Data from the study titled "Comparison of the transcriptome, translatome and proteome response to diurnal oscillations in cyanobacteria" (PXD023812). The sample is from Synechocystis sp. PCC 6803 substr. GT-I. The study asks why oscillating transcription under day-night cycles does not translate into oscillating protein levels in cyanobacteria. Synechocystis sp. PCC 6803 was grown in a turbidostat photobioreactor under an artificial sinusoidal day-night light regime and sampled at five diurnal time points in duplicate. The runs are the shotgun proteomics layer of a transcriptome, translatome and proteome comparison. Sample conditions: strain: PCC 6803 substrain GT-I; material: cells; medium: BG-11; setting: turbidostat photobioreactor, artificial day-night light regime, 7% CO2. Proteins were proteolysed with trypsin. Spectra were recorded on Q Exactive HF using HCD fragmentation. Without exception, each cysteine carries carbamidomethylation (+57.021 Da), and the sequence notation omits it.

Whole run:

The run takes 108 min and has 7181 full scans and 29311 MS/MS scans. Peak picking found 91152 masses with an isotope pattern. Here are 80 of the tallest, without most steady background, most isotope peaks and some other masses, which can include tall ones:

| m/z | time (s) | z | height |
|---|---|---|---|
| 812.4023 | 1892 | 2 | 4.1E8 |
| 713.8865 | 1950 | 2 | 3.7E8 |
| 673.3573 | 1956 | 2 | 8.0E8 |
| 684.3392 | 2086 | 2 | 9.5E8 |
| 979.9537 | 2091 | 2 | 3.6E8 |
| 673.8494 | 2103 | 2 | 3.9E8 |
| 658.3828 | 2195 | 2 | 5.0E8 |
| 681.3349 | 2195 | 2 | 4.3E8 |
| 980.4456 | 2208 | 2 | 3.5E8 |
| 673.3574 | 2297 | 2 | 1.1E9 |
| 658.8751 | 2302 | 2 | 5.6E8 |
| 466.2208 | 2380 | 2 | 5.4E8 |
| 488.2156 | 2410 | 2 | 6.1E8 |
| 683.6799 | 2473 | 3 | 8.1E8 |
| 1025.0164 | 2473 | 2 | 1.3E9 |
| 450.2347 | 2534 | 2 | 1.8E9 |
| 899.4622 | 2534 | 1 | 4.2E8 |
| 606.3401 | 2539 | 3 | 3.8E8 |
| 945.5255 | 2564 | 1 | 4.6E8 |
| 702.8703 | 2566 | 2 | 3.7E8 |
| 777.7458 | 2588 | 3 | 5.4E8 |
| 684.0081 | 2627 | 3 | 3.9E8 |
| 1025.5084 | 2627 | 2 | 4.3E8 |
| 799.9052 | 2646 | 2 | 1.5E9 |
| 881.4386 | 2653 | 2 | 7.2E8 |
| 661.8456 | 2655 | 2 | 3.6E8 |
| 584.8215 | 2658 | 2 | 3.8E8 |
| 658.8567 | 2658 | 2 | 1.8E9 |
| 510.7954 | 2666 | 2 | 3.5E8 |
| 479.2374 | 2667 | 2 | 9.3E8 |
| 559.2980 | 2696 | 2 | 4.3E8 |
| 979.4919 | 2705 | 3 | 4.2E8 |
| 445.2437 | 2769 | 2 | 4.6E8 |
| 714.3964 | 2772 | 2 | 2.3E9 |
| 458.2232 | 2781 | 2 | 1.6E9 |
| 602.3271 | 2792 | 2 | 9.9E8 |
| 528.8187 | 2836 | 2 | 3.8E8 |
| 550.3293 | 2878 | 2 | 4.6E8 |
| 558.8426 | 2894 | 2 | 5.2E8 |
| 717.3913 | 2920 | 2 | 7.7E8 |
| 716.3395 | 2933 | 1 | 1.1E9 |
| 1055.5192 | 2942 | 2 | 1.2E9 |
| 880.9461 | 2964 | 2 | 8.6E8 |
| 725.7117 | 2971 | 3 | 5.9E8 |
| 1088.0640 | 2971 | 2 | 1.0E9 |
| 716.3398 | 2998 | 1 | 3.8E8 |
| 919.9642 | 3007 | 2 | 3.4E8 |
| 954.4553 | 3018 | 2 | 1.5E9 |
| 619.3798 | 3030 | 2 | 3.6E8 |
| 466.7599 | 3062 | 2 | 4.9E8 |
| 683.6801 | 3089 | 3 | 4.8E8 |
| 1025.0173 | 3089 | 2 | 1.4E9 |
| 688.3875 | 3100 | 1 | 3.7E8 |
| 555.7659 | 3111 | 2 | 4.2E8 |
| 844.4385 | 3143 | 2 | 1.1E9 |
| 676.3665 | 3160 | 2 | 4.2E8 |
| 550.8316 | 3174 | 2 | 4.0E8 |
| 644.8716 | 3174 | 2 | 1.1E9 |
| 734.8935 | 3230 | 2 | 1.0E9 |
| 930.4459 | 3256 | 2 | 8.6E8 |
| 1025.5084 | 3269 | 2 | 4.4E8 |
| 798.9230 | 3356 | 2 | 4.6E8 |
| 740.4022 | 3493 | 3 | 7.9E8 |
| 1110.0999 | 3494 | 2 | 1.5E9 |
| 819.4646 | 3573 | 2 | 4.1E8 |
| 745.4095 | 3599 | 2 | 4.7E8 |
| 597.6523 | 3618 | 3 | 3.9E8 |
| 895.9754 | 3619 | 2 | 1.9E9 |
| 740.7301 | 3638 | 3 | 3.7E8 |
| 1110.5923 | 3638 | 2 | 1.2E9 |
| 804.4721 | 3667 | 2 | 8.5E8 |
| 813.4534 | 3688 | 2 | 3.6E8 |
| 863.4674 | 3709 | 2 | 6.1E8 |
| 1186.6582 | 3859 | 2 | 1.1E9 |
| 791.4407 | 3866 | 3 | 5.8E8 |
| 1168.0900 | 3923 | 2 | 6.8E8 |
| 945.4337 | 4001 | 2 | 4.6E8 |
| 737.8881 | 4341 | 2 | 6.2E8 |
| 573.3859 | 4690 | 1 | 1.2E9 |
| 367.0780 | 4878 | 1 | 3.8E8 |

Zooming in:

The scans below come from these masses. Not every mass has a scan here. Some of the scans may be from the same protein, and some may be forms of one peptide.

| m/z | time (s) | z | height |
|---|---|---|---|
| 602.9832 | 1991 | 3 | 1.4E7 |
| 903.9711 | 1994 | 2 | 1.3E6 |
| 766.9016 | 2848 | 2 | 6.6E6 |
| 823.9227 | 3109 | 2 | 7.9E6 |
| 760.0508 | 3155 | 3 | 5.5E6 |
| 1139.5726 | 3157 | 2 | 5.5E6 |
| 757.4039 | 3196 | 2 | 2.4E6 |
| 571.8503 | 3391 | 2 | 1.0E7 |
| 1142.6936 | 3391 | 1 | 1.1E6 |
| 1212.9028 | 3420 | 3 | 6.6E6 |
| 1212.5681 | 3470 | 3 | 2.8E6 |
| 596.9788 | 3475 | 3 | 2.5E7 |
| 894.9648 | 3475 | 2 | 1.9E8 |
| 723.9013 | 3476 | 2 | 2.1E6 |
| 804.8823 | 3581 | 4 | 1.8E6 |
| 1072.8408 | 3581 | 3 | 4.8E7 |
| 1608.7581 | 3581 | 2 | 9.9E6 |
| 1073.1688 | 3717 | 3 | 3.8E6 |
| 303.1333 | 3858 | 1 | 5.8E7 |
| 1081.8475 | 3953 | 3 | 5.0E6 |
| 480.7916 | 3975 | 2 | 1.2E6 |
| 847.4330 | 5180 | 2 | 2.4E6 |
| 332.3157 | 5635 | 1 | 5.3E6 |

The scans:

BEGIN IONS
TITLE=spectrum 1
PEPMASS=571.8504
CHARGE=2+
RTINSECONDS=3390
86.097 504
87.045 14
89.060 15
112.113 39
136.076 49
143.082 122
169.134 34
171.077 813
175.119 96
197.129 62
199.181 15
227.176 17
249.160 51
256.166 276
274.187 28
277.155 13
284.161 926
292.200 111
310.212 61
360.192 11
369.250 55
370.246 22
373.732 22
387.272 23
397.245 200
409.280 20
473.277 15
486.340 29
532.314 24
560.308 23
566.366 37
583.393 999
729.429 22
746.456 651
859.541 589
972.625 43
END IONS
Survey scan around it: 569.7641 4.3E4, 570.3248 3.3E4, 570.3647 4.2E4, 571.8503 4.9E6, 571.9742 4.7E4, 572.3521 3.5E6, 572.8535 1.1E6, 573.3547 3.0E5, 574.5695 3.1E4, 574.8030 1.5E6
Leading candidate: [Delta:H(2)C(2)]-SGILYPVIVR
Estimated confidence: very likely, 85%
Annotated peaks:
86.097,immonium L/I
136.076,immonium Y
143.082,a2
169.134,int PV-CO
171.077,b2
175.119,y1
197.129,int PV
199.181,int IL-CO
227.176,int IL
249.160,int LY-CO
256.166,a3
274.187,y2
277.155,int LY
284.161,b3
292.200,y5²⁺
310.212,int PVI
360.192,int YPV
369.250,a4
370.246,y3-NH3
373.732,y6²⁺
387.272,y3
397.245,b4
409.280,int PVIV
473.277,int LYPV
486.340,y4
532.314,a5
560.308,b5
566.366,y5-NH3
583.393,y5
729.429,y6-NH3
746.456,y6
859.541,y7
972.625,y8

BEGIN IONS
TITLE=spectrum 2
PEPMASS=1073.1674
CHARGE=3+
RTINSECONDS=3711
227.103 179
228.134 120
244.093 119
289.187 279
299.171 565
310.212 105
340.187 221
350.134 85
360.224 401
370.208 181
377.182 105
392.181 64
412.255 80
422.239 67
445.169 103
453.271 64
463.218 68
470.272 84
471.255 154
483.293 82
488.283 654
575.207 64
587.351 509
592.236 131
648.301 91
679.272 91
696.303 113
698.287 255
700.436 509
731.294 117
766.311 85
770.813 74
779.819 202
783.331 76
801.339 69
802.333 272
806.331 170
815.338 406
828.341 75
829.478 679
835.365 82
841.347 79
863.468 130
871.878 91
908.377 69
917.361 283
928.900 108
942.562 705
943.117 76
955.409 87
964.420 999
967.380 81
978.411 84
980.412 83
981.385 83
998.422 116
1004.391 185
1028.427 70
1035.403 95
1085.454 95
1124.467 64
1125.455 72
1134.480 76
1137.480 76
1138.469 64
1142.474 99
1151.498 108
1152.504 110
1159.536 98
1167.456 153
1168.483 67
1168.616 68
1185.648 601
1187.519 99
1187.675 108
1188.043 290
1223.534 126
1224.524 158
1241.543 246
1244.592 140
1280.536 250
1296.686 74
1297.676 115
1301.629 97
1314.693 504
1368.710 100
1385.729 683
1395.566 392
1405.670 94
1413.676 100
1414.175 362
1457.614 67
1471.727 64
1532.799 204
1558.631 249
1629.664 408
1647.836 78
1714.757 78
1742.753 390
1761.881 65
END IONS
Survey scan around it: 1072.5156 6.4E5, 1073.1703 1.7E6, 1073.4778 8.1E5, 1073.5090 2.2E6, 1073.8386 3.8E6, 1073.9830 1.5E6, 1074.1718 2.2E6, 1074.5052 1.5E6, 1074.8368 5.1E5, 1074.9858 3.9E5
Leading candidate: VNYN[Deamidated]GFSGSASGVNTNN[Deamidated]FAENELELVQAAAK
Estimated confidence: toss-up, 45%
Also possible: VNYN[Deamidated]GFSGSASGVNTN[Deamidated]NFAENELELVQAAAK (long shot, 30%); VNYN[Deamidated]GFSGSASGVN[Deamidated]TNNFAENELELVQAAAK (long shot, 20%)
The doubt is over which residue is modified.
Annotated peaks (best match):
228.134,int VQ
244.093,int EN
289.187,y3
299.171,int VQA
360.224,y4
370.208,int VQAA
377.182,b3
412.255,int LVQA
445.169,int NTNN[Deamidated]
471.255,y5-NH3
488.283,y5
587.351,y6
679.272,b6-NH3
696.303,b6
700.436,y7
766.311,b7-NH3
783.331,b7
829.478,y8
942.562,y9
980.412,b10-H2O
998.422,b10
1085.454,b11
1124.467,b12-H2O
1125.455,b12-NH3
1142.474,b12
1168.616,y11-NH3
1185.648,y11
1223.534,b13-H2O
1224.524,b13-NH3
1241.543,b13
1296.686,y12-H2O
1297.676,y12-NH3
1314.693,y12
1368.710,y13-NH3
1385.729,y13
1532.799,y14
1647.836,y15
1761.881,y16

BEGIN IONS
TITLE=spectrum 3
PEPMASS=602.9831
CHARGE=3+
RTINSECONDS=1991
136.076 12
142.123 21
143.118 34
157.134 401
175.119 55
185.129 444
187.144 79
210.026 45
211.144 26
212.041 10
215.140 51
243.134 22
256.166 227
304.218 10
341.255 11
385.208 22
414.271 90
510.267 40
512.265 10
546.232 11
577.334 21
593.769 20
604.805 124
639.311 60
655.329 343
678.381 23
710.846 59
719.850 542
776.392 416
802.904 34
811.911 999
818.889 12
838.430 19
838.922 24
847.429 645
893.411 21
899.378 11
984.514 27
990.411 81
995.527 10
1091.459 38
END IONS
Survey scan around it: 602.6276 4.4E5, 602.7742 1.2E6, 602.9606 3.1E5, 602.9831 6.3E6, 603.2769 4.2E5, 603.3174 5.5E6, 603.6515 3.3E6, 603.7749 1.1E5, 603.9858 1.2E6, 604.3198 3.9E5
Leading candidate: IAALETGQLRDEATYR
Estimated confidence: near certain, 99%
Annotated peaks:
136.076,immonium Y
157.134,a2
175.119,y1
185.129,b2
215.140,int LE-CO
243.134,int LE
256.166,b3
385.208,int AALE
510.267,y4
512.265,y8²⁺
604.805,y10²⁺
639.311,y5
655.329,y11²⁺
710.846,y12-H2O²⁺
719.850,y12²⁺
776.392,y13²⁺
802.904,y14-H2O²⁺
811.911,y14²⁺
838.430,y15-H2O²⁺
838.922,y15-NH3²⁺
847.429,y15²⁺
893.411,y7-NH3

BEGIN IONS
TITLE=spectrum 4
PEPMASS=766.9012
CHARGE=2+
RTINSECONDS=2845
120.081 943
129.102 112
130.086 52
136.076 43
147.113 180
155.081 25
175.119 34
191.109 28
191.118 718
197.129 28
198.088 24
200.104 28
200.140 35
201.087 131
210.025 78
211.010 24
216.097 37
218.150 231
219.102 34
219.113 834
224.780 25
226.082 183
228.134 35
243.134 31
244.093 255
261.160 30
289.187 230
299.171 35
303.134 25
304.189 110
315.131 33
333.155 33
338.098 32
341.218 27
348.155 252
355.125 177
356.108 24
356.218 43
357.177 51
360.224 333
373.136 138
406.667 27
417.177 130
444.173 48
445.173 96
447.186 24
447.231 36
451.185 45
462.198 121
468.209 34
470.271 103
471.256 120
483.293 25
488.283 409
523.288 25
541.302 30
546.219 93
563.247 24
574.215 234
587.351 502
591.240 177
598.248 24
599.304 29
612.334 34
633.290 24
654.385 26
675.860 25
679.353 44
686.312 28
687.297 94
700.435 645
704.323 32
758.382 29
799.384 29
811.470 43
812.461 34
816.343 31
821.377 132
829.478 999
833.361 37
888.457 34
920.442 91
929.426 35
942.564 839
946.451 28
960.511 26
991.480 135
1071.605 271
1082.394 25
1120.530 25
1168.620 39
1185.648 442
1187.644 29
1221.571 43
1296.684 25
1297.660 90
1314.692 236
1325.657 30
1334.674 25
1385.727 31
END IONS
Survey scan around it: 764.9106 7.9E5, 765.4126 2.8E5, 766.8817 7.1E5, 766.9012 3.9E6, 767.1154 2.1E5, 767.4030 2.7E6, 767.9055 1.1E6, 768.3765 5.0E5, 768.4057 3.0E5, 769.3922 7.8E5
Leading candidate: FAENELELVQAAAK
Estimated confidence: near certain, 99%
Annotated peaks:
120.081,immonium F
129.102,y1-H2O
130.086,y1-NH3
147.113,y1
191.118,a2
200.104,int QA
200.140,y2-H2O
201.087,int AE
216.097,int EN-CO
218.150,y2
219.113,b2
226.082,int EN-H2O
228.134,int VQ
243.134,int EL
244.093,int EN
289.187,y3
299.171,int VQA
315.131,int AEN
341.218,int LVQ
348.155,b3
355.125,int ENE-H2O
356.218,int LEL
357.177,int NEL
360.224,y4
373.136,int ENE
444.173,int AENE
445.173,b4-NH3
462.198,b4
471.256,y5-NH3
488.283,y5
563.247,a5
574.215,b5-NH3
587.351,y6
591.240,b5
686.312,b6-H2O
687.297,b6-NH3
700.435,y7
704.323,b6
758.382,parent-NH3²⁺
811.470,y8-H2O
816.343,b7-NH3
829.478,y8
833.361,b7
929.426,b8-NH3
942.564,y9
946.451,b8
1071.605,y10
1168.620,y11-NH3
1185.648,y11
1296.684,y12-H2O
1314.692,y12
1385.727,y13

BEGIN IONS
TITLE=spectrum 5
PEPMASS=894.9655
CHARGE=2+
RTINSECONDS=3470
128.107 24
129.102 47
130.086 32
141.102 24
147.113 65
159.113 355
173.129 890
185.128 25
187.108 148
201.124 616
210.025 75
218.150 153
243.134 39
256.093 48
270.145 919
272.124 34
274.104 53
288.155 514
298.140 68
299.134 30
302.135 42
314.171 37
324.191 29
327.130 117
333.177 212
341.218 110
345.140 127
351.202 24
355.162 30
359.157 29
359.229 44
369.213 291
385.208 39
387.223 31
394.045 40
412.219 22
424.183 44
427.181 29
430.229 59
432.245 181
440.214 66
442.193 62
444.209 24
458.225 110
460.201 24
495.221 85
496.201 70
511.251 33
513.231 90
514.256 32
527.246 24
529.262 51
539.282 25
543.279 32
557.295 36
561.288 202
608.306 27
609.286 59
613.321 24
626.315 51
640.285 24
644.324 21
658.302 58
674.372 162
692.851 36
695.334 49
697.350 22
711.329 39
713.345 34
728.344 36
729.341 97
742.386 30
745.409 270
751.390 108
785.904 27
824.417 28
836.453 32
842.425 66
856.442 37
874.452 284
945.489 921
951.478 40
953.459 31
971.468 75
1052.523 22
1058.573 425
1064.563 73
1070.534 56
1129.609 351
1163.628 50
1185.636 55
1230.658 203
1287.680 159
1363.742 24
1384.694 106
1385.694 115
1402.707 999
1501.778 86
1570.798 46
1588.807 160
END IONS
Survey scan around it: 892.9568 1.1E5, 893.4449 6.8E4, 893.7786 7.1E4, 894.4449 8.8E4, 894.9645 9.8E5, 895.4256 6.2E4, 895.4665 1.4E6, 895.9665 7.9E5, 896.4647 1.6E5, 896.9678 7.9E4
Leading candidate: SISVN[Deamidated]GTAIAEALEVDAK
Estimated confidence: near certain, 99%
Annotated peaks:
129.102,y1-H2O
130.086,y1-NH3
147.113,y1
159.113,int SV-CO
173.129,a2
185.128,int AI
187.108,int SV
201.124,b2
218.150,y2
243.134,int LE
256.093,int N[Deamidated]GT-H2O
270.145,b3-H2O
272.124,int VN[Deamidated]G
274.104,int N[Deamidated]GT
288.155,b3
302.135,int SVN[Deamidated]
314.171,int IAE
333.177,y3
345.140,int N[Deamidated]GTA
359.157,int SVN[Deamidated]G
359.229,a4
369.213,b4-H2O
385.208,int AIAE
387.223,b4
432.245,y4
543.279,y5-H2O
561.288,y5
674.372,y6
692.851,y14-H2O²⁺
713.345,b8-H2O
742.386,y15-H2O²⁺
745.409,y7
751.390,y15²⁺
785.904,y16-H2O²⁺
856.442,y8-H2O
874.452,y8
945.489,y9
1058.573,y10
1129.609,y11
1230.658,y12
1287.680,y13
1384.694,y14-H2O
1385.694,y14-H2O M+1
1402.707,y14
1501.778,y15
1570.798,y16-H2O
1588.807,y16

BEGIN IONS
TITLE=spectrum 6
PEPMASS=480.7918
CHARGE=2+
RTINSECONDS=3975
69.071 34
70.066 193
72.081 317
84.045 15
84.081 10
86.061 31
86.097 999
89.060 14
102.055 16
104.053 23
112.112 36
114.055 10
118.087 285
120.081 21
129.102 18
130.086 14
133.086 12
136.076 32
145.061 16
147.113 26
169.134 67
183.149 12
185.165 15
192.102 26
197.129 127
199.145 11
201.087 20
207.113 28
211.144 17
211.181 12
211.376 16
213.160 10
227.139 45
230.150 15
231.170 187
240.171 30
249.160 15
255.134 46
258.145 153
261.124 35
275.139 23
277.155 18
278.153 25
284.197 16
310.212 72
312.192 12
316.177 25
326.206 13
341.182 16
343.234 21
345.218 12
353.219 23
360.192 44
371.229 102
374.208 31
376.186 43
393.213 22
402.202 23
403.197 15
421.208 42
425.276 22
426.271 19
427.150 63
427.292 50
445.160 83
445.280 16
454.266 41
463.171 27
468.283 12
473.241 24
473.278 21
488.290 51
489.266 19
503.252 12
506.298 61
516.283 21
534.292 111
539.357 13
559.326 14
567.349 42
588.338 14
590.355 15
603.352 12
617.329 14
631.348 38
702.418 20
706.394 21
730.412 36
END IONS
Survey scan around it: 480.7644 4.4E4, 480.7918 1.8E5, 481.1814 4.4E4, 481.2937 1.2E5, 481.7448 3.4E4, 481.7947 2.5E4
Leading candidate: SGILYPVIV
Estimated confidence: near certain, 99%
Annotated peaks:
70.066,immonium P
72.081,immonium V
86.097,immonium L/I
118.087,y1
136.076,immonium Y
145.061,b2
169.134,int PV-CO
197.129,int PV
213.160,y2-H2O
230.150,a3
231.170,y2
249.160,int LY-CO
258.145,b3
261.124,int YP
277.155,int LY
284.197,int GIL
310.212,int PVI
343.234,a4
353.219,b4-H2O
360.192,int YPV
371.229,b4
374.208,int LYP
427.292,y4
473.278,int LYPV
506.298,a5
516.283,b5-H2O
534.292,b5
590.355,y5
603.352,a6
631.348,b6
702.418,a7
730.412,b7

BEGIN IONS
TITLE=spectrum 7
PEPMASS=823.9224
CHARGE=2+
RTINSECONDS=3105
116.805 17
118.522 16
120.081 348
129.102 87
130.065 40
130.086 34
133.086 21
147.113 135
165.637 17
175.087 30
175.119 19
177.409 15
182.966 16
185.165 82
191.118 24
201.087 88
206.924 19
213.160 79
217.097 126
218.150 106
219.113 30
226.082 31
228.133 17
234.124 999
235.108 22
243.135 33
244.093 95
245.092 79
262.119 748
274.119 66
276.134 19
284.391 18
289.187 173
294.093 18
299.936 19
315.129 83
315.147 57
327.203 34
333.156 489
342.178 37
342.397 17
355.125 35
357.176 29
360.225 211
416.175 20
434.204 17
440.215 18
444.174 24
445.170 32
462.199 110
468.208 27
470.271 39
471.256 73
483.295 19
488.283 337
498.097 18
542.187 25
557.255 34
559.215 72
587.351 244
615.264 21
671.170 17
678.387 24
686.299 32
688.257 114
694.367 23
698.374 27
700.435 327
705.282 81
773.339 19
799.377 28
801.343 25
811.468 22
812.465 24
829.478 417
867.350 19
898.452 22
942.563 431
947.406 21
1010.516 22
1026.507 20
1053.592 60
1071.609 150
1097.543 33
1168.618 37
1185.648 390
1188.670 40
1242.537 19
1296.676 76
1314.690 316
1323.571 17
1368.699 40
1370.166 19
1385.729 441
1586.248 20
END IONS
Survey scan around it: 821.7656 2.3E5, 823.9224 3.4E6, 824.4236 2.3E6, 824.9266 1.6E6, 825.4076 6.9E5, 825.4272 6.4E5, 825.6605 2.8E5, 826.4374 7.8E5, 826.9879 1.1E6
Compared with scan 4, this peptide measures about 114.04 Da heavier. The peaks in common include scan 4's y6, y7, y8, y9, y10, y11, y12 and y13. Moved by the same mass: scan 4's b2 to 333.156 (b3 here), b3 to 462.199 (b4 here), b5 to 705.282 (b6 here), b7 to 947.406 (b8 here).
Leading candidate: NFAENELELVQAAAK
Estimated confidence: near certain, 99%
Annotated peaks:
120.081,immonium F
129.102,y1-H2O
130.086,y1-NH3
147.113,y1
185.165,int LV-CO
191.118,int FA-CO
201.087,int AE
213.160,int LV
218.150,y2
219.113,int FA
226.082,int EN-H2O
228.133,int VQ
234.124,a2
243.135,int EL
244.093,int EN
245.092,b2-NH3
262.119,b2
289.187,y3
315.129,int AEN
315.147,b3-H2O
333.156,b3
342.178,int QAAA
357.176,int NEL
360.225,y4
434.204,a4
444.174,int AENE
445.170,b4-NH3
462.199,b4
471.256,y5-NH3
488.283,y5
559.215,b5-NH3
587.351,y6
688.257,b6-NH3
700.435,y7
705.282,b6
801.343,b7-NH3
811.468,y8-H2O
829.478,y8
942.563,y9
947.406,b8
1053.592,y10-H2O
1071.609,y10
1168.618,y11-NH3
1185.648,y11
1296.676,y12-H2O
1314.690,y12
1368.699,y13-NH3
1385.729,y13

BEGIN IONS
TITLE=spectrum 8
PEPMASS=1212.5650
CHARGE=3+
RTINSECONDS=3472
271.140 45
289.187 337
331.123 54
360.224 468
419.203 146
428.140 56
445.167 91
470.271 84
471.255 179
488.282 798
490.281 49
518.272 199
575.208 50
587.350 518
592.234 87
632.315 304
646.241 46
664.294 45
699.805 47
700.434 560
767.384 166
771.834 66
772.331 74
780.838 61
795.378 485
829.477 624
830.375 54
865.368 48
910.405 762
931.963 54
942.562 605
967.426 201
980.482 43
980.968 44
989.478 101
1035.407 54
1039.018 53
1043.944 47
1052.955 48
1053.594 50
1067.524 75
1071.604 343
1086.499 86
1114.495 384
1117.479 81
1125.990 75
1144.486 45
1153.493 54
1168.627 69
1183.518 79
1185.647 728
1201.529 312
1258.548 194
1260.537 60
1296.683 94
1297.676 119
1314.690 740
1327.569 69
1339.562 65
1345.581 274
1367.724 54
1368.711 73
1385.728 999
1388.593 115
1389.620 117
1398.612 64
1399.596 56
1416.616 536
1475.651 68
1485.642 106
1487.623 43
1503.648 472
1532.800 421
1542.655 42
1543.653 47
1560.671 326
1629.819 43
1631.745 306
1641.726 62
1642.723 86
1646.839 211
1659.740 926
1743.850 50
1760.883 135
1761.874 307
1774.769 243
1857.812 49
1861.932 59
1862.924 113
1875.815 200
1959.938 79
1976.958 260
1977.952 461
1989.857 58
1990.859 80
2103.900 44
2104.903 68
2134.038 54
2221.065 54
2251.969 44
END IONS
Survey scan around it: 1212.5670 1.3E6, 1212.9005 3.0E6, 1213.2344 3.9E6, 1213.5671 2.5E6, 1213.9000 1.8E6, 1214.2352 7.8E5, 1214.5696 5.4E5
Against scan 7, the neutral mass is about 1988.84 Da heavier. The peaks in common include that scan's y6, y7, y8, y9, y10, y11, y12 and y13.
Leading candidate: FDRVNYN[Deamidated]GFSGSASGVN[Deamidated]TNNFAENELELVQAAAK
Estimated confidence: very likely, 95%
Annotated peaks:
271.140,int QAA
289.187,y3
331.123,int N[Deamidated]TN
360.224,y4
419.203,b3
445.167,int N[Deamidated]TNN
471.255,y5-NH3
488.282,y5
490.281,a4
518.272,b4
587.350,y6
632.315,b5
664.294,b12-H2O²⁺
699.805,b13-H2O²⁺
700.434,y7
767.384,a6
771.834,b15-H2O²⁺
772.331,b15-NH3²⁺
780.838,b15²⁺
795.378,b6
829.477,y8
830.375,b16²⁺
910.405,b7
942.562,y9
967.426,b8
1043.944,b20-NH3²⁺
1053.594,y10-H2O
1071.604,y10
1086.499,a9
1114.495,b9
1117.479,b21-NH3²⁺
1125.990,b21²⁺
1168.627,y11-NH3
1183.518,b10-H2O
1185.647,y11
1201.529,b10
1258.548,b11
1296.683,y12-H2O
1297.676,y12-H2O M+1
1314.690,y12
1327.569,b12-H2O
1345.581,b12
1367.724,y13-H2O
1368.711,y13-NH3
1385.728,y13
1398.612,b13-H2O
1399.596,b13-NH3
1416.616,b13
1475.651,a14
1485.642,b14-H2O
1503.648,b14
1532.800,y14
1542.655,b15-H2O
1543.653,b15-NH3
1560.671,b15
1629.819,y15-NH3
1631.745,a16
1641.726,b16-H2O
1642.723,b16-NH3
1646.839,y15
1659.740,b16
1743.850,y16-NH3
1760.883,y16
1774.769,b17
1857.812,b18-H2O
1861.932,y17
1862.924,y17 M+1
1875.815,b18
1959.938,y18-NH3
1976.958,y18
1977.952,y18 M+1
1989.857,b19
1990.859,b19 M+1
2103.900,b20
2104.903,b20 M+1

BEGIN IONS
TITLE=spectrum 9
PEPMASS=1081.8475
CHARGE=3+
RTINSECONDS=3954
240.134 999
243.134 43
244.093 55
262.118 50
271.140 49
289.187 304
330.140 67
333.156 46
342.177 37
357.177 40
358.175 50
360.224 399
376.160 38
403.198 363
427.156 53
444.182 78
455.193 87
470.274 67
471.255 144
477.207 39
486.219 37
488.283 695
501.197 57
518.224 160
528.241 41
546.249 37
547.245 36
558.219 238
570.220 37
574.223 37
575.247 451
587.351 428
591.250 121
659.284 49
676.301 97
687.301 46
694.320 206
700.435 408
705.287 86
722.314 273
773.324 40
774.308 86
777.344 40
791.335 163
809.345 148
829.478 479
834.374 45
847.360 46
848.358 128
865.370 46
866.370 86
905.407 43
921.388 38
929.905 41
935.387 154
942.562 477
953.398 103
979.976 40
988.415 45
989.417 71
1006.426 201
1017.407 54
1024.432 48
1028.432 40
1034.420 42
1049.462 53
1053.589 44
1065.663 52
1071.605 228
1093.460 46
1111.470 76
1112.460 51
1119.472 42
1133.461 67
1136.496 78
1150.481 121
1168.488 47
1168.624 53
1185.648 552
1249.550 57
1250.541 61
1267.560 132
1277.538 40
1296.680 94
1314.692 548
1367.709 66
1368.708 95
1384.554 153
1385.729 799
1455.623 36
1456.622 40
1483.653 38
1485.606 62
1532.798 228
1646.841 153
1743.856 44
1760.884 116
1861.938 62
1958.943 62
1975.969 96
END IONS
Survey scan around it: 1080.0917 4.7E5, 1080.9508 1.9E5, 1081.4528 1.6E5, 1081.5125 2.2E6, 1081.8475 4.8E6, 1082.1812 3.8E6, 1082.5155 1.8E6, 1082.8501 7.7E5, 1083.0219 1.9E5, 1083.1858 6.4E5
Leading candidate: VNYNGFSGSAS[Formyl]GVNTNNFAENELELVQAAAK
Estimated confidence: long shot, 25%
Also possible: VNYNGFS[Formyl]GSASGVNTNNFAENELELVQAAAK (long shot, 25%); VNYNGFSGS[Formyl]ASGVNTNNFAENELELVQAAAK (long shot, 25%)
The doubt is over which residue is modified.
Annotated peaks (best match):
243.134,int EL
244.093,int EN
262.118,int NF
271.140,int GVN
289.187,y3
330.140,int NTN
333.156,int NFA
342.177,int QAAA
357.177,int NEL
360.224,y4
376.160,int NNF
444.182,int NTNN
471.255,y5-NH3
477.207,int TNNF
486.219,int ENEL
488.283,y5
587.351,y6
700.435,y7
829.478,y8
942.562,y9
979.976,y18-NH3²⁺
1053.589,y10-H2O
1071.605,y10
1112.460,b11
1168.624,y11-NH3
1185.648,y11
1250.541,b13-H2O
1296.680,y12-H2O
1314.692,y12
1367.709,y13-H2O
1368.708,y13-NH3
1385.729,y13
1483.653,b15
1532.798,y14
1646.841,y15
1743.856,y16-NH3
1760.884,y16
1861.938,y17
1958.943,y18-NH3
1975.969,y18

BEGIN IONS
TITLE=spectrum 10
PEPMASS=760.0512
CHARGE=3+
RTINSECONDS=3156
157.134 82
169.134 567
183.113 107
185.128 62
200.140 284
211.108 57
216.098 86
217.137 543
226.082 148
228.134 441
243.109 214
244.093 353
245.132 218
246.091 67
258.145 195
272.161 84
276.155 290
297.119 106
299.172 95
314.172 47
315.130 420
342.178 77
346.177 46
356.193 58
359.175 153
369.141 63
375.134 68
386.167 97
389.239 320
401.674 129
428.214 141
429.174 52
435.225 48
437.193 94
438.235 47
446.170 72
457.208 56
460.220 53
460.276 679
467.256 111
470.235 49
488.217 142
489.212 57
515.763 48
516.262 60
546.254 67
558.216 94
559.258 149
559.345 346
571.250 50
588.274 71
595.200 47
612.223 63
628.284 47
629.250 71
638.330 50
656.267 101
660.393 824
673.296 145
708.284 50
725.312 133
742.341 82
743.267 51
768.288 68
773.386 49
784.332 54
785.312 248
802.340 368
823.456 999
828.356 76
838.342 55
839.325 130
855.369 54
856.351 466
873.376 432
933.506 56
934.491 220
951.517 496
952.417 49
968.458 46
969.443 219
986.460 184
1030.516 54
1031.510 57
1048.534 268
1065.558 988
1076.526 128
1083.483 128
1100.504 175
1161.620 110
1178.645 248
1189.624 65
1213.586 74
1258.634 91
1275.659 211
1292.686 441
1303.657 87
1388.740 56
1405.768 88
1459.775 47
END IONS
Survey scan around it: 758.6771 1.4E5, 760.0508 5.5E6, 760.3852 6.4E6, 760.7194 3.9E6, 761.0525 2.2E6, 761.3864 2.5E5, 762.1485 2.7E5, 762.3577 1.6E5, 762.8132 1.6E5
Leading candidate: LMNEANEAINLNQYTVALEK
Estimated confidence: near certain, 99%
Annotated peaks:
157.134,int AI-CO
185.128,int AI
200.140,int IN-CO
216.098,int NE-CO
217.137,a2
226.082,int NE-H2O
228.134,int IN
243.109,int NQ
244.093,int NE
245.132,b2
246.091,int MN
258.145,y2-H2O
272.161,int TVA
276.155,y2
297.119,int NEA-H2O
299.172,int AIN
314.172,int EAI
315.130,int NEA
342.178,int NLN
356.193,int LNQ
359.175,b3
375.134,int MNE
386.167,int ANEA
389.239,y3
428.214,int NEAI
429.174,int NEAN
435.225,int YTVA
446.170,int MNEA
460.220,a4
460.276,y4
467.256,y8-H2O²⁺
470.235,int NLNQ
488.217,b4
559.258,b5
559.345,y5
638.330,y11-NH3²⁺
656.267,b6-NH3
660.393,y6
673.296,b6
784.332,b7-H2O
785.312,b7-NH3
802.340,b7
823.456,y7
855.369,b8-H2O
856.351,b8-NH3
873.376,b8
933.506,y8-H2O
934.491,y8-NH3
951.517,y8
968.458,b9-H2O
969.443,b9-NH3
986.460,b9
1048.534,y9-NH3
1065.558,y9
1083.483,b10-NH3
1100.504,b10
1161.620,y10-NH3
1178.645,y10
1213.586,b11
1275.659,y11-NH3
1292.686,y11
1388.740,y12-NH3
1405.768,y12
1459.775,y13-NH3

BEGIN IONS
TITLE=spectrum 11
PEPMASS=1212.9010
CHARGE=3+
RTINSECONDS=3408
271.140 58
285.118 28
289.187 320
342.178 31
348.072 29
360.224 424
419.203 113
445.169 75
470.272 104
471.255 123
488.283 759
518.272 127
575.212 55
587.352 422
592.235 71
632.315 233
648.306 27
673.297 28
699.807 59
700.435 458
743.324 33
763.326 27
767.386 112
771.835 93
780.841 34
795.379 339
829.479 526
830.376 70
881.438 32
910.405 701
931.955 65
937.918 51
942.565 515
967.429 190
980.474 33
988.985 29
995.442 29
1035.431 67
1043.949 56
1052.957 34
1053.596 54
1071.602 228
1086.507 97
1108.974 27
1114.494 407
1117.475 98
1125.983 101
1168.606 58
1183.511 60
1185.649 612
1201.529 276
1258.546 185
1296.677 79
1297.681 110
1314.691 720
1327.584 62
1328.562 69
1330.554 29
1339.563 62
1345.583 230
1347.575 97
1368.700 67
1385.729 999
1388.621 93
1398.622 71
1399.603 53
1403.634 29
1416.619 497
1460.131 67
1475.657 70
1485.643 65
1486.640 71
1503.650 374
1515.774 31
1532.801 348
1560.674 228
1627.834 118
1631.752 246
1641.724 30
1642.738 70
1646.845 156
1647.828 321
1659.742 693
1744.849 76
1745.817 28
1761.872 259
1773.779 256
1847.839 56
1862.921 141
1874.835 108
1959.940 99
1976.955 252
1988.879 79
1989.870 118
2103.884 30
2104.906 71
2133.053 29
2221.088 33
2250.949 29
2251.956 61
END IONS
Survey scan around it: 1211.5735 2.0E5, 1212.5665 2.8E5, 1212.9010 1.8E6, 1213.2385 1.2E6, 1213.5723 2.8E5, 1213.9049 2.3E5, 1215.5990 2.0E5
Leading candidate: FDRVNYN[Deamidated]GFSGSASGVNTNNFAENELELVQAAAK as its M+2 isotope
Estimated confidence: very likely, 90%
Annotated peaks:
271.140,int GVN
289.187,y3
342.178,int QAAA
360.224,y4
419.203,b3
471.255,y5-NH3
488.283,y5
518.272,b4
587.352,y6
632.315,b5
673.297,b12²⁺
699.807,b13-H2O²⁺
700.435,y7
743.324,b14-H2O²⁺
767.386,a6
771.835,b15-H2O²⁺
780.841,b15²⁺
795.379,b6
829.479,y8
830.376,b16²⁺
910.405,b7
937.918,b18²⁺
942.565,y9
967.429,b8
1053.596,y10-H2O
1071.602,y10
1086.507,a9
1114.494,b9
1183.511,b10-H2O
1185.649,y11
1201.529,b10
1258.546,b11
1296.677,y12-H2O
1297.681,y12-H2O M+1
1314.691,y12
1327.584,b12-H2O
1328.562,b12-NH3
1345.583,b12
1368.700,y13-NH3
1385.729,y13
1388.621,a13
1399.603,b13-NH3
1403.634,b26²⁺
1416.619,b13
1475.657,a14
1485.643,b14-H2O
1486.640,b14-H2O M+1
1503.650,b14
1515.774,y14-NH3
1532.801,y14
1560.674,b15
1631.752,a16
1641.724,b16-H2O
1642.738,b16-H2O M+1
1646.845,y15
1659.742,b16
1773.779,b17
1874.835,b18
1988.879,b19
1989.870,b19 M+1

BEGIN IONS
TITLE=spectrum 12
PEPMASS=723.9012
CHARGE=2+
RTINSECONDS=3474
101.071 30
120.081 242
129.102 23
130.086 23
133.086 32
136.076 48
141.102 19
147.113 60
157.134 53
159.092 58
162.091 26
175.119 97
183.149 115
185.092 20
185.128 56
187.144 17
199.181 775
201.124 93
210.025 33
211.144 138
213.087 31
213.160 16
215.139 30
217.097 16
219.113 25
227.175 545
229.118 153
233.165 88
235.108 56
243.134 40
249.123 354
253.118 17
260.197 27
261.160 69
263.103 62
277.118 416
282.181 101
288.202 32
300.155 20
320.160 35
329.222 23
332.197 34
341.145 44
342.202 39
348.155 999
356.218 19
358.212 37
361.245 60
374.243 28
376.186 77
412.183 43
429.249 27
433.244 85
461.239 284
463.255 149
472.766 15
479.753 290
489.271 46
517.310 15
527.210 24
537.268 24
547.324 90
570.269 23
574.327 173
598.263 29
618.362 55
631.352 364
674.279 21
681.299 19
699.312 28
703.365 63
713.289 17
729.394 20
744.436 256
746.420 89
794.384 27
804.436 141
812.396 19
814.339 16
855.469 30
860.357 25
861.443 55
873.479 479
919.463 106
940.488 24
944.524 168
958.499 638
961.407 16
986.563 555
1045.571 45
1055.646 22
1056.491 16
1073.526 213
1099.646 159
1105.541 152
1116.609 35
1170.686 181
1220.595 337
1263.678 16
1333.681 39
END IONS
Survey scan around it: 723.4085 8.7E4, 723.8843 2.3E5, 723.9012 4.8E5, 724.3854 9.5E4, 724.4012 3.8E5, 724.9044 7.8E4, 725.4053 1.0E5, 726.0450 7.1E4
Leading candidate: [Delta:H(2)C(2)]-SYAIIEIGGTQIR
Estimated confidence: very likely, 85%
Annotated peaks:
101.071,immonium Q
136.076,immonium Y
157.134,int AI-CO
175.119,y1
185.128,int AI
199.181,int II-CO
215.139,int IE-CO
227.175,int II
235.108,int YA
243.134,int IE
249.123,a2
277.118,b2
288.202,y2
300.155,int EIG
320.160,a3
348.155,b3
356.218,int IIE
433.244,a4
461.239,b4
517.310,y4
574.327,b5
631.352,y6
703.365,b6
744.436,y7
855.469,b8-H2O
873.479,b8
986.563,y9
1099.646,y10
1170.686,y11

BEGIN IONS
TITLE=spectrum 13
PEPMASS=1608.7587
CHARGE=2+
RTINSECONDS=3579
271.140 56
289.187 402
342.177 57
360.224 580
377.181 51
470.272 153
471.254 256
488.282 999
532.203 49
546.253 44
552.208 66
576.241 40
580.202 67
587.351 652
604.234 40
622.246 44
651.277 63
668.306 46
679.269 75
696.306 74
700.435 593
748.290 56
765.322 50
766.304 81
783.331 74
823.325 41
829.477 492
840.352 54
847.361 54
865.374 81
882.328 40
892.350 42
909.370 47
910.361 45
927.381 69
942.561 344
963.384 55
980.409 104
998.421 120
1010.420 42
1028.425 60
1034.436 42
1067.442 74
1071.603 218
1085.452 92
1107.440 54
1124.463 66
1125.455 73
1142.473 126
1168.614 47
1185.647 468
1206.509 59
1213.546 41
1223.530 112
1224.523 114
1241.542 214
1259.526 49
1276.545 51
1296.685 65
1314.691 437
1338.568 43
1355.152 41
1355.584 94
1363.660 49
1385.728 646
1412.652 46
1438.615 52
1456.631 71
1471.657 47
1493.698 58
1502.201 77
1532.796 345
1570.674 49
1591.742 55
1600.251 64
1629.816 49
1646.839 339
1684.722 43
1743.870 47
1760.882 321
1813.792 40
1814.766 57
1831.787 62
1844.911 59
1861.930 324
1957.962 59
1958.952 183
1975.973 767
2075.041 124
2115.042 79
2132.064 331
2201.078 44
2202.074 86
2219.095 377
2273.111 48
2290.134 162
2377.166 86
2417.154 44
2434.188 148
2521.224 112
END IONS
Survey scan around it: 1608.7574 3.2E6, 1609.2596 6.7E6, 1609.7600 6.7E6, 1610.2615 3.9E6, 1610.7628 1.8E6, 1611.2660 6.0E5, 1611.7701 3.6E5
Against scan 8, the neutral mass is about 419.17 Da lighter. The peaks in common include scan 8's y10, y11, y12, y13, y14, y15, y16 and y17. Moved by the same mass: that scan's b17 to 1355.584 (b14 here), b18 to 1456.631 (b15 here), b19 to 1570.674 (b16 here), b20 to 1684.722 (b17 here).
Leading candidate: VNYN[Deamidated]GFSGSASGVNTNNFAENELELVQAAAK
Estimated confidence: very likely, 90%
Annotated peaks:
271.140,int GVN
289.187,y3
342.177,int QAAA
360.224,y4
377.181,b3
471.254,y5-NH3
488.282,y5
532.203,b5-NH3
587.351,y6
679.269,b6-NH3
700.435,y7
765.322,b7-H2O
766.304,b7-NH3
783.331,b7
823.325,b8-NH3
829.477,y8
840.352,b8
909.370,b9-H2O
910.361,b9-NH3
927.381,b9
942.561,y9
980.409,b10-H2O
998.421,b10
1067.442,b11-H2O
1071.603,y10
1085.452,b11
1124.463,b12-H2O
1125.455,b12-NH3
1142.473,b12
1168.614,y11-NH3
1185.647,y11
1213.546,a13
1223.530,b13-H2O
1224.523,b13-NH3
1241.542,b13
1296.685,y12-H2O
1314.691,y12
1338.568,b14-NH3
1355.584,b14
1385.728,y13
1438.615,b15-H2O
1456.631,b15
1493.698,y29-NH3²⁺
1502.201,y29²⁺
1532.796,y14
1570.674,b16
1600.251,parent-NH3²⁺
1629.816,y15-NH3
1646.839,y15
1684.722,b17
1760.882,y16
1813.792,b18-H2O
1814.766,b18-NH3
1831.787,b18
1844.911,y17-NH3
1861.930,y17
1957.962,y18-H2O
1958.952,y18-NH3
1975.973,y18
2075.041,y19
2115.042,y20-NH3
2132.064,y20
2201.078,y21-H2O
2202.074,y21-NH3
2219.095,y21
2273.111,y22-NH3
2290.134,y22
2377.166,y23
2417.154,y24-NH3
2434.188,y24
2521.224,y25

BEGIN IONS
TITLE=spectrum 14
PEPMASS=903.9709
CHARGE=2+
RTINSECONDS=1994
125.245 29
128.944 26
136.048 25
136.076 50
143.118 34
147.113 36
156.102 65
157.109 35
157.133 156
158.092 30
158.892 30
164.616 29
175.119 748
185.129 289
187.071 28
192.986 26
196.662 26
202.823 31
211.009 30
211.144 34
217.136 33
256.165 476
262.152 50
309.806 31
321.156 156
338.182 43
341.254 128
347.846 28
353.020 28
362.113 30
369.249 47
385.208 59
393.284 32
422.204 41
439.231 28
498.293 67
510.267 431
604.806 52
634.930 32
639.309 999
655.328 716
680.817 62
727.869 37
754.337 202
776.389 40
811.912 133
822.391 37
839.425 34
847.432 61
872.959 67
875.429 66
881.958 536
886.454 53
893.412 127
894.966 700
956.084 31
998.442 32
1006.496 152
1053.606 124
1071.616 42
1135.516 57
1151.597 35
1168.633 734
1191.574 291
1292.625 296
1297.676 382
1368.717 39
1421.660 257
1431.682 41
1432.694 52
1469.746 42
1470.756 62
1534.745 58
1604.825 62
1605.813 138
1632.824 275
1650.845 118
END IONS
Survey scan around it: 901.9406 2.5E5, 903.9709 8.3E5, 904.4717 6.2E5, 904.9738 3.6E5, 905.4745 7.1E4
The same neutral mass as scan 3, at another charge and at about the same time. Recurring here: that scan's y1, y4, y5, y10²⁺, y11²⁺, y13²⁺, y14²⁺ and y15²⁺.
Leading candidate: IAALETGQLRDEATYR
Estimated confidence: near certain, 99%
Annotated peaks:
136.076,immonium Y
157.109,y1-H2O
157.133,a2
158.092,y1-NH3
175.119,y1
185.129,b2
256.165,b3
321.156,y2-NH3
338.182,y2
341.254,a4
369.249,b4
385.208,int AALE
422.204,y3-NH3
439.231,y3
498.293,b5
510.267,y4
604.806,y10²⁺
639.309,y5
655.328,y11²⁺
754.337,y6
776.389,y13²⁺
811.912,y14²⁺
847.432,y15²⁺
893.412,y7-NH3
894.966,parent-H2O²⁺
1006.496,y8-NH3
1053.606,b10
1168.633,b11
1191.574,y10-NH3
1292.625,y11-NH3
1297.676,b12
1368.717,b13
1421.660,y12-NH3
1534.745,y13-NH3
1604.825,a15
1632.824,b15

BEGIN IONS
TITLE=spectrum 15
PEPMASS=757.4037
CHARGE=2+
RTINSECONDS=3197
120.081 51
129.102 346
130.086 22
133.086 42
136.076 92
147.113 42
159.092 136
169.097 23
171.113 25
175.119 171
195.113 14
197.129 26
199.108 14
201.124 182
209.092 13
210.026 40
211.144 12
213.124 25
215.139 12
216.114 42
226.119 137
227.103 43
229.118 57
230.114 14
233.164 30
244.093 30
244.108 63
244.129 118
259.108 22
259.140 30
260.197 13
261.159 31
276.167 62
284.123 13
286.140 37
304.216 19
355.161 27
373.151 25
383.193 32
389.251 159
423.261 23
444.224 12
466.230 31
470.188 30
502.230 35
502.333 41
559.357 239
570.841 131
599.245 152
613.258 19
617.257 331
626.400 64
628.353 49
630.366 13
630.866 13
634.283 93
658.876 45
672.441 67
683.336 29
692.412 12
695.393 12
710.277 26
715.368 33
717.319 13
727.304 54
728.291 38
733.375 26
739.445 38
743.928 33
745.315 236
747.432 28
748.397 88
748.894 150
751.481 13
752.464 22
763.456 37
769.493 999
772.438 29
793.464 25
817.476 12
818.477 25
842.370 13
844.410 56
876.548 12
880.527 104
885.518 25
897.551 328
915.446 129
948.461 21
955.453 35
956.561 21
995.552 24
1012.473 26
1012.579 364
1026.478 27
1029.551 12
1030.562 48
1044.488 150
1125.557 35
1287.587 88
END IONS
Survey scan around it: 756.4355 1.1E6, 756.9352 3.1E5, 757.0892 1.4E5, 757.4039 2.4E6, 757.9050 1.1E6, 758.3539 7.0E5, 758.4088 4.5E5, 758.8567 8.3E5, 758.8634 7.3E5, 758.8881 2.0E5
Leading candidate: [Gln->pyro-Glu]-QFDKDQPLGILTR
Estimated confidence: near certain, 99%
Annotated peaks:
120.081,immonium F
171.113,int LG
175.119,y1
197.129,int LT-H2O
211.144,int PL
215.139,int LT
226.119,int QP
244.093,int DQ
244.129,int DK
259.108,b2
259.140,y2-NH3
276.167,y2
389.251,y3
502.230,b4
502.333,y4
559.357,y5
570.841,y10²⁺
599.245,b5-H2O
617.257,b5
628.353,y11²⁺
672.441,y6
717.319,a6
727.304,b6-H2O
728.291,b6-NH3
745.315,b6
748.397,parent-H2O²⁺
748.894,parent-NH3²⁺
751.481,y7-H2O
752.464,y7-NH3
769.493,y7
842.370,b7
880.527,y8-NH3
897.551,y8
955.453,b8
995.552,y9-NH3
1012.473,b9
1012.579,y9
1125.557,b10

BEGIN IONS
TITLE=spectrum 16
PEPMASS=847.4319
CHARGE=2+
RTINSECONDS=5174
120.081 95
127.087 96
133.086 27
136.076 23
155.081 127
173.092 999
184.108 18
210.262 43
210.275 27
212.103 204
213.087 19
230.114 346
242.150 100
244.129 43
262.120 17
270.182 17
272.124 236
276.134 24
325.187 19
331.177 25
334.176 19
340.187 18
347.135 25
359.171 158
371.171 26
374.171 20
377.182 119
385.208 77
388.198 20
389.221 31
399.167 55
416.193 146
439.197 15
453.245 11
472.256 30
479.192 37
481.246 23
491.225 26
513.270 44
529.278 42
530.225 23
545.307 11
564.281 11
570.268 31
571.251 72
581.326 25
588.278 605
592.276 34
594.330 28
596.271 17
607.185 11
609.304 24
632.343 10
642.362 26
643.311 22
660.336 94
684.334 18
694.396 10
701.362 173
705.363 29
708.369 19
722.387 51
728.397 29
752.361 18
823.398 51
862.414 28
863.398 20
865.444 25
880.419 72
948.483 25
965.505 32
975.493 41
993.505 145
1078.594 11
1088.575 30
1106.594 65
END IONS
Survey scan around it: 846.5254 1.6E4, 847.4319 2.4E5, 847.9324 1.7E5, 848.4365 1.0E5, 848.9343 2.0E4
Leading candidate: DGVLQFYGLLPNFGPG
Estimated confidence: near certain, 99%
Annotated peaks:
120.081,immonium F
136.076,immonium Y
155.081,y2-H2O
173.092,y2
212.103,y3-H2O
230.114,y3
242.150,int LQ
244.129,a3
262.120,int NF
270.182,int GVL
272.124,b3
276.134,int QF
325.187,int LPN
334.176,int YGL
359.171,y4-H2O
377.182,y4
385.208,b4
389.221,int LQF
416.193,int PNFG
439.197,int QFY
472.256,int LPNF
481.246,int FYGL
491.225,y5
513.270,b5
571.251,y6-NH3
588.278,y6
632.343,a6
643.311,b6-NH3
660.336,b6
684.334,y7-NH3
701.362,y7
823.398,b7
862.414,b8-H2O
863.398,b8-NH3
880.419,b8
965.505,a9
975.493,b9-H2O
993.505,b9
1078.594,a10
1088.575,b10-H2O
1106.594,b10

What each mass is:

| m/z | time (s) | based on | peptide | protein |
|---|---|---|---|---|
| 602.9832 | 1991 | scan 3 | IAALETGQLRDEATYR | Slr1160 protein (P74233) |
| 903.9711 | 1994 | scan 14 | IAALETGQLRDEATYR | Slr1160 protein (P74233) |
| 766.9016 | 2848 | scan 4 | FAENELELVQAAAK | psaE |
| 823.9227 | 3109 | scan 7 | NFAENELELVQAAAK | psaE |
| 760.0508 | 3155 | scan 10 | LMNEANEAINLNQYTVALEK | Slr1160 protein (P74233) |
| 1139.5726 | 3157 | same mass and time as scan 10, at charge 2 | LMNEANEAINLNQYTVALEK | Slr1160 protein (P74233) |
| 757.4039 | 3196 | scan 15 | [Gln->pyro-Glu]-QFDKDQPLGILTR | L-threonylcarbamoyladenylate synthase (Q55667) |
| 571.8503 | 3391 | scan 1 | [Delta:H(2)C(2)]-SGILYPVIVR | psaE |
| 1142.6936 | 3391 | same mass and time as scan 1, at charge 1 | [Delta:H(2)C(2)]-SGILYPVIVR | psaE |
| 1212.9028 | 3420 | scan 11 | FDRVNYN[Deamidated]GFSGSASGVNTNNFAENELELVQAAAK as its M+2 isotope | psaE |
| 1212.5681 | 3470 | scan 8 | FDRVNYN[Deamidated]GFSGSASGVN[Deamidated]TNNFAENELELVQAAAK | psaE |
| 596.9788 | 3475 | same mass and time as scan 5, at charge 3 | SISVN[Deamidated]GTAIAEALEVDAK | rplU |
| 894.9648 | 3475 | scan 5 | SISVN[Deamidated]GTAIAEALEVDAK | rplU |
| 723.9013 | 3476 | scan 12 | [Delta:H(2)C(2)]-SYAIIEIGGTQIR | rplU |
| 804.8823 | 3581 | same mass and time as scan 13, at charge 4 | VNYN[Deamidated]GFSGSASGVNTNNFAENELELVQAAAK | psaE |
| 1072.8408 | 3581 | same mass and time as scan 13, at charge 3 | VNYN[Deamidated]GFSGSASGVNTNNFAENELELVQAAAK | psaE |
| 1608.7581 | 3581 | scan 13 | VNYN[Deamidated]GFSGSASGVNTNNFAENELELVQAAAK | psaE |
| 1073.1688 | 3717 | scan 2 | VNYN[Deamidated]GFSGSASGVNTNN[Deamidated]FAENELELVQAAAK (site uncertain) | psaE |
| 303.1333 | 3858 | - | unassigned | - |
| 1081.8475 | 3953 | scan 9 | VNYNGFSGSAS[Formyl]GVNTNNFAENELELVQAAAK (only a guess) | psaE, if the peptide is right |
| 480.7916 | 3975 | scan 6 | SGILYPVIV | psaE |
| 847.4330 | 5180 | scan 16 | DGVLQFYGLLPNFGPG | ndhF |
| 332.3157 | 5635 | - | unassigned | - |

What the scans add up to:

- Scans 1, 2, 4, 6, 7, 8, 11 and 13: 6 peptides of Photosystem I reaction center subunit IV (psaE, P12975). These scans cover residues 31-74 of its 74 residues. Scan 9 may belong here too.
- Scans 3, 10 and 14: 2 peptides of Slr1160 protein (slr1160, P74233). These scans cover residues 68-87 and 122-137 of its 204 residues.
- Scans 5 and 12: 2 peptides of Large ribosomal subunit protein bL21 (rplU, P74266). These scans cover residues 2-14 and 101-118 of its 124 residues.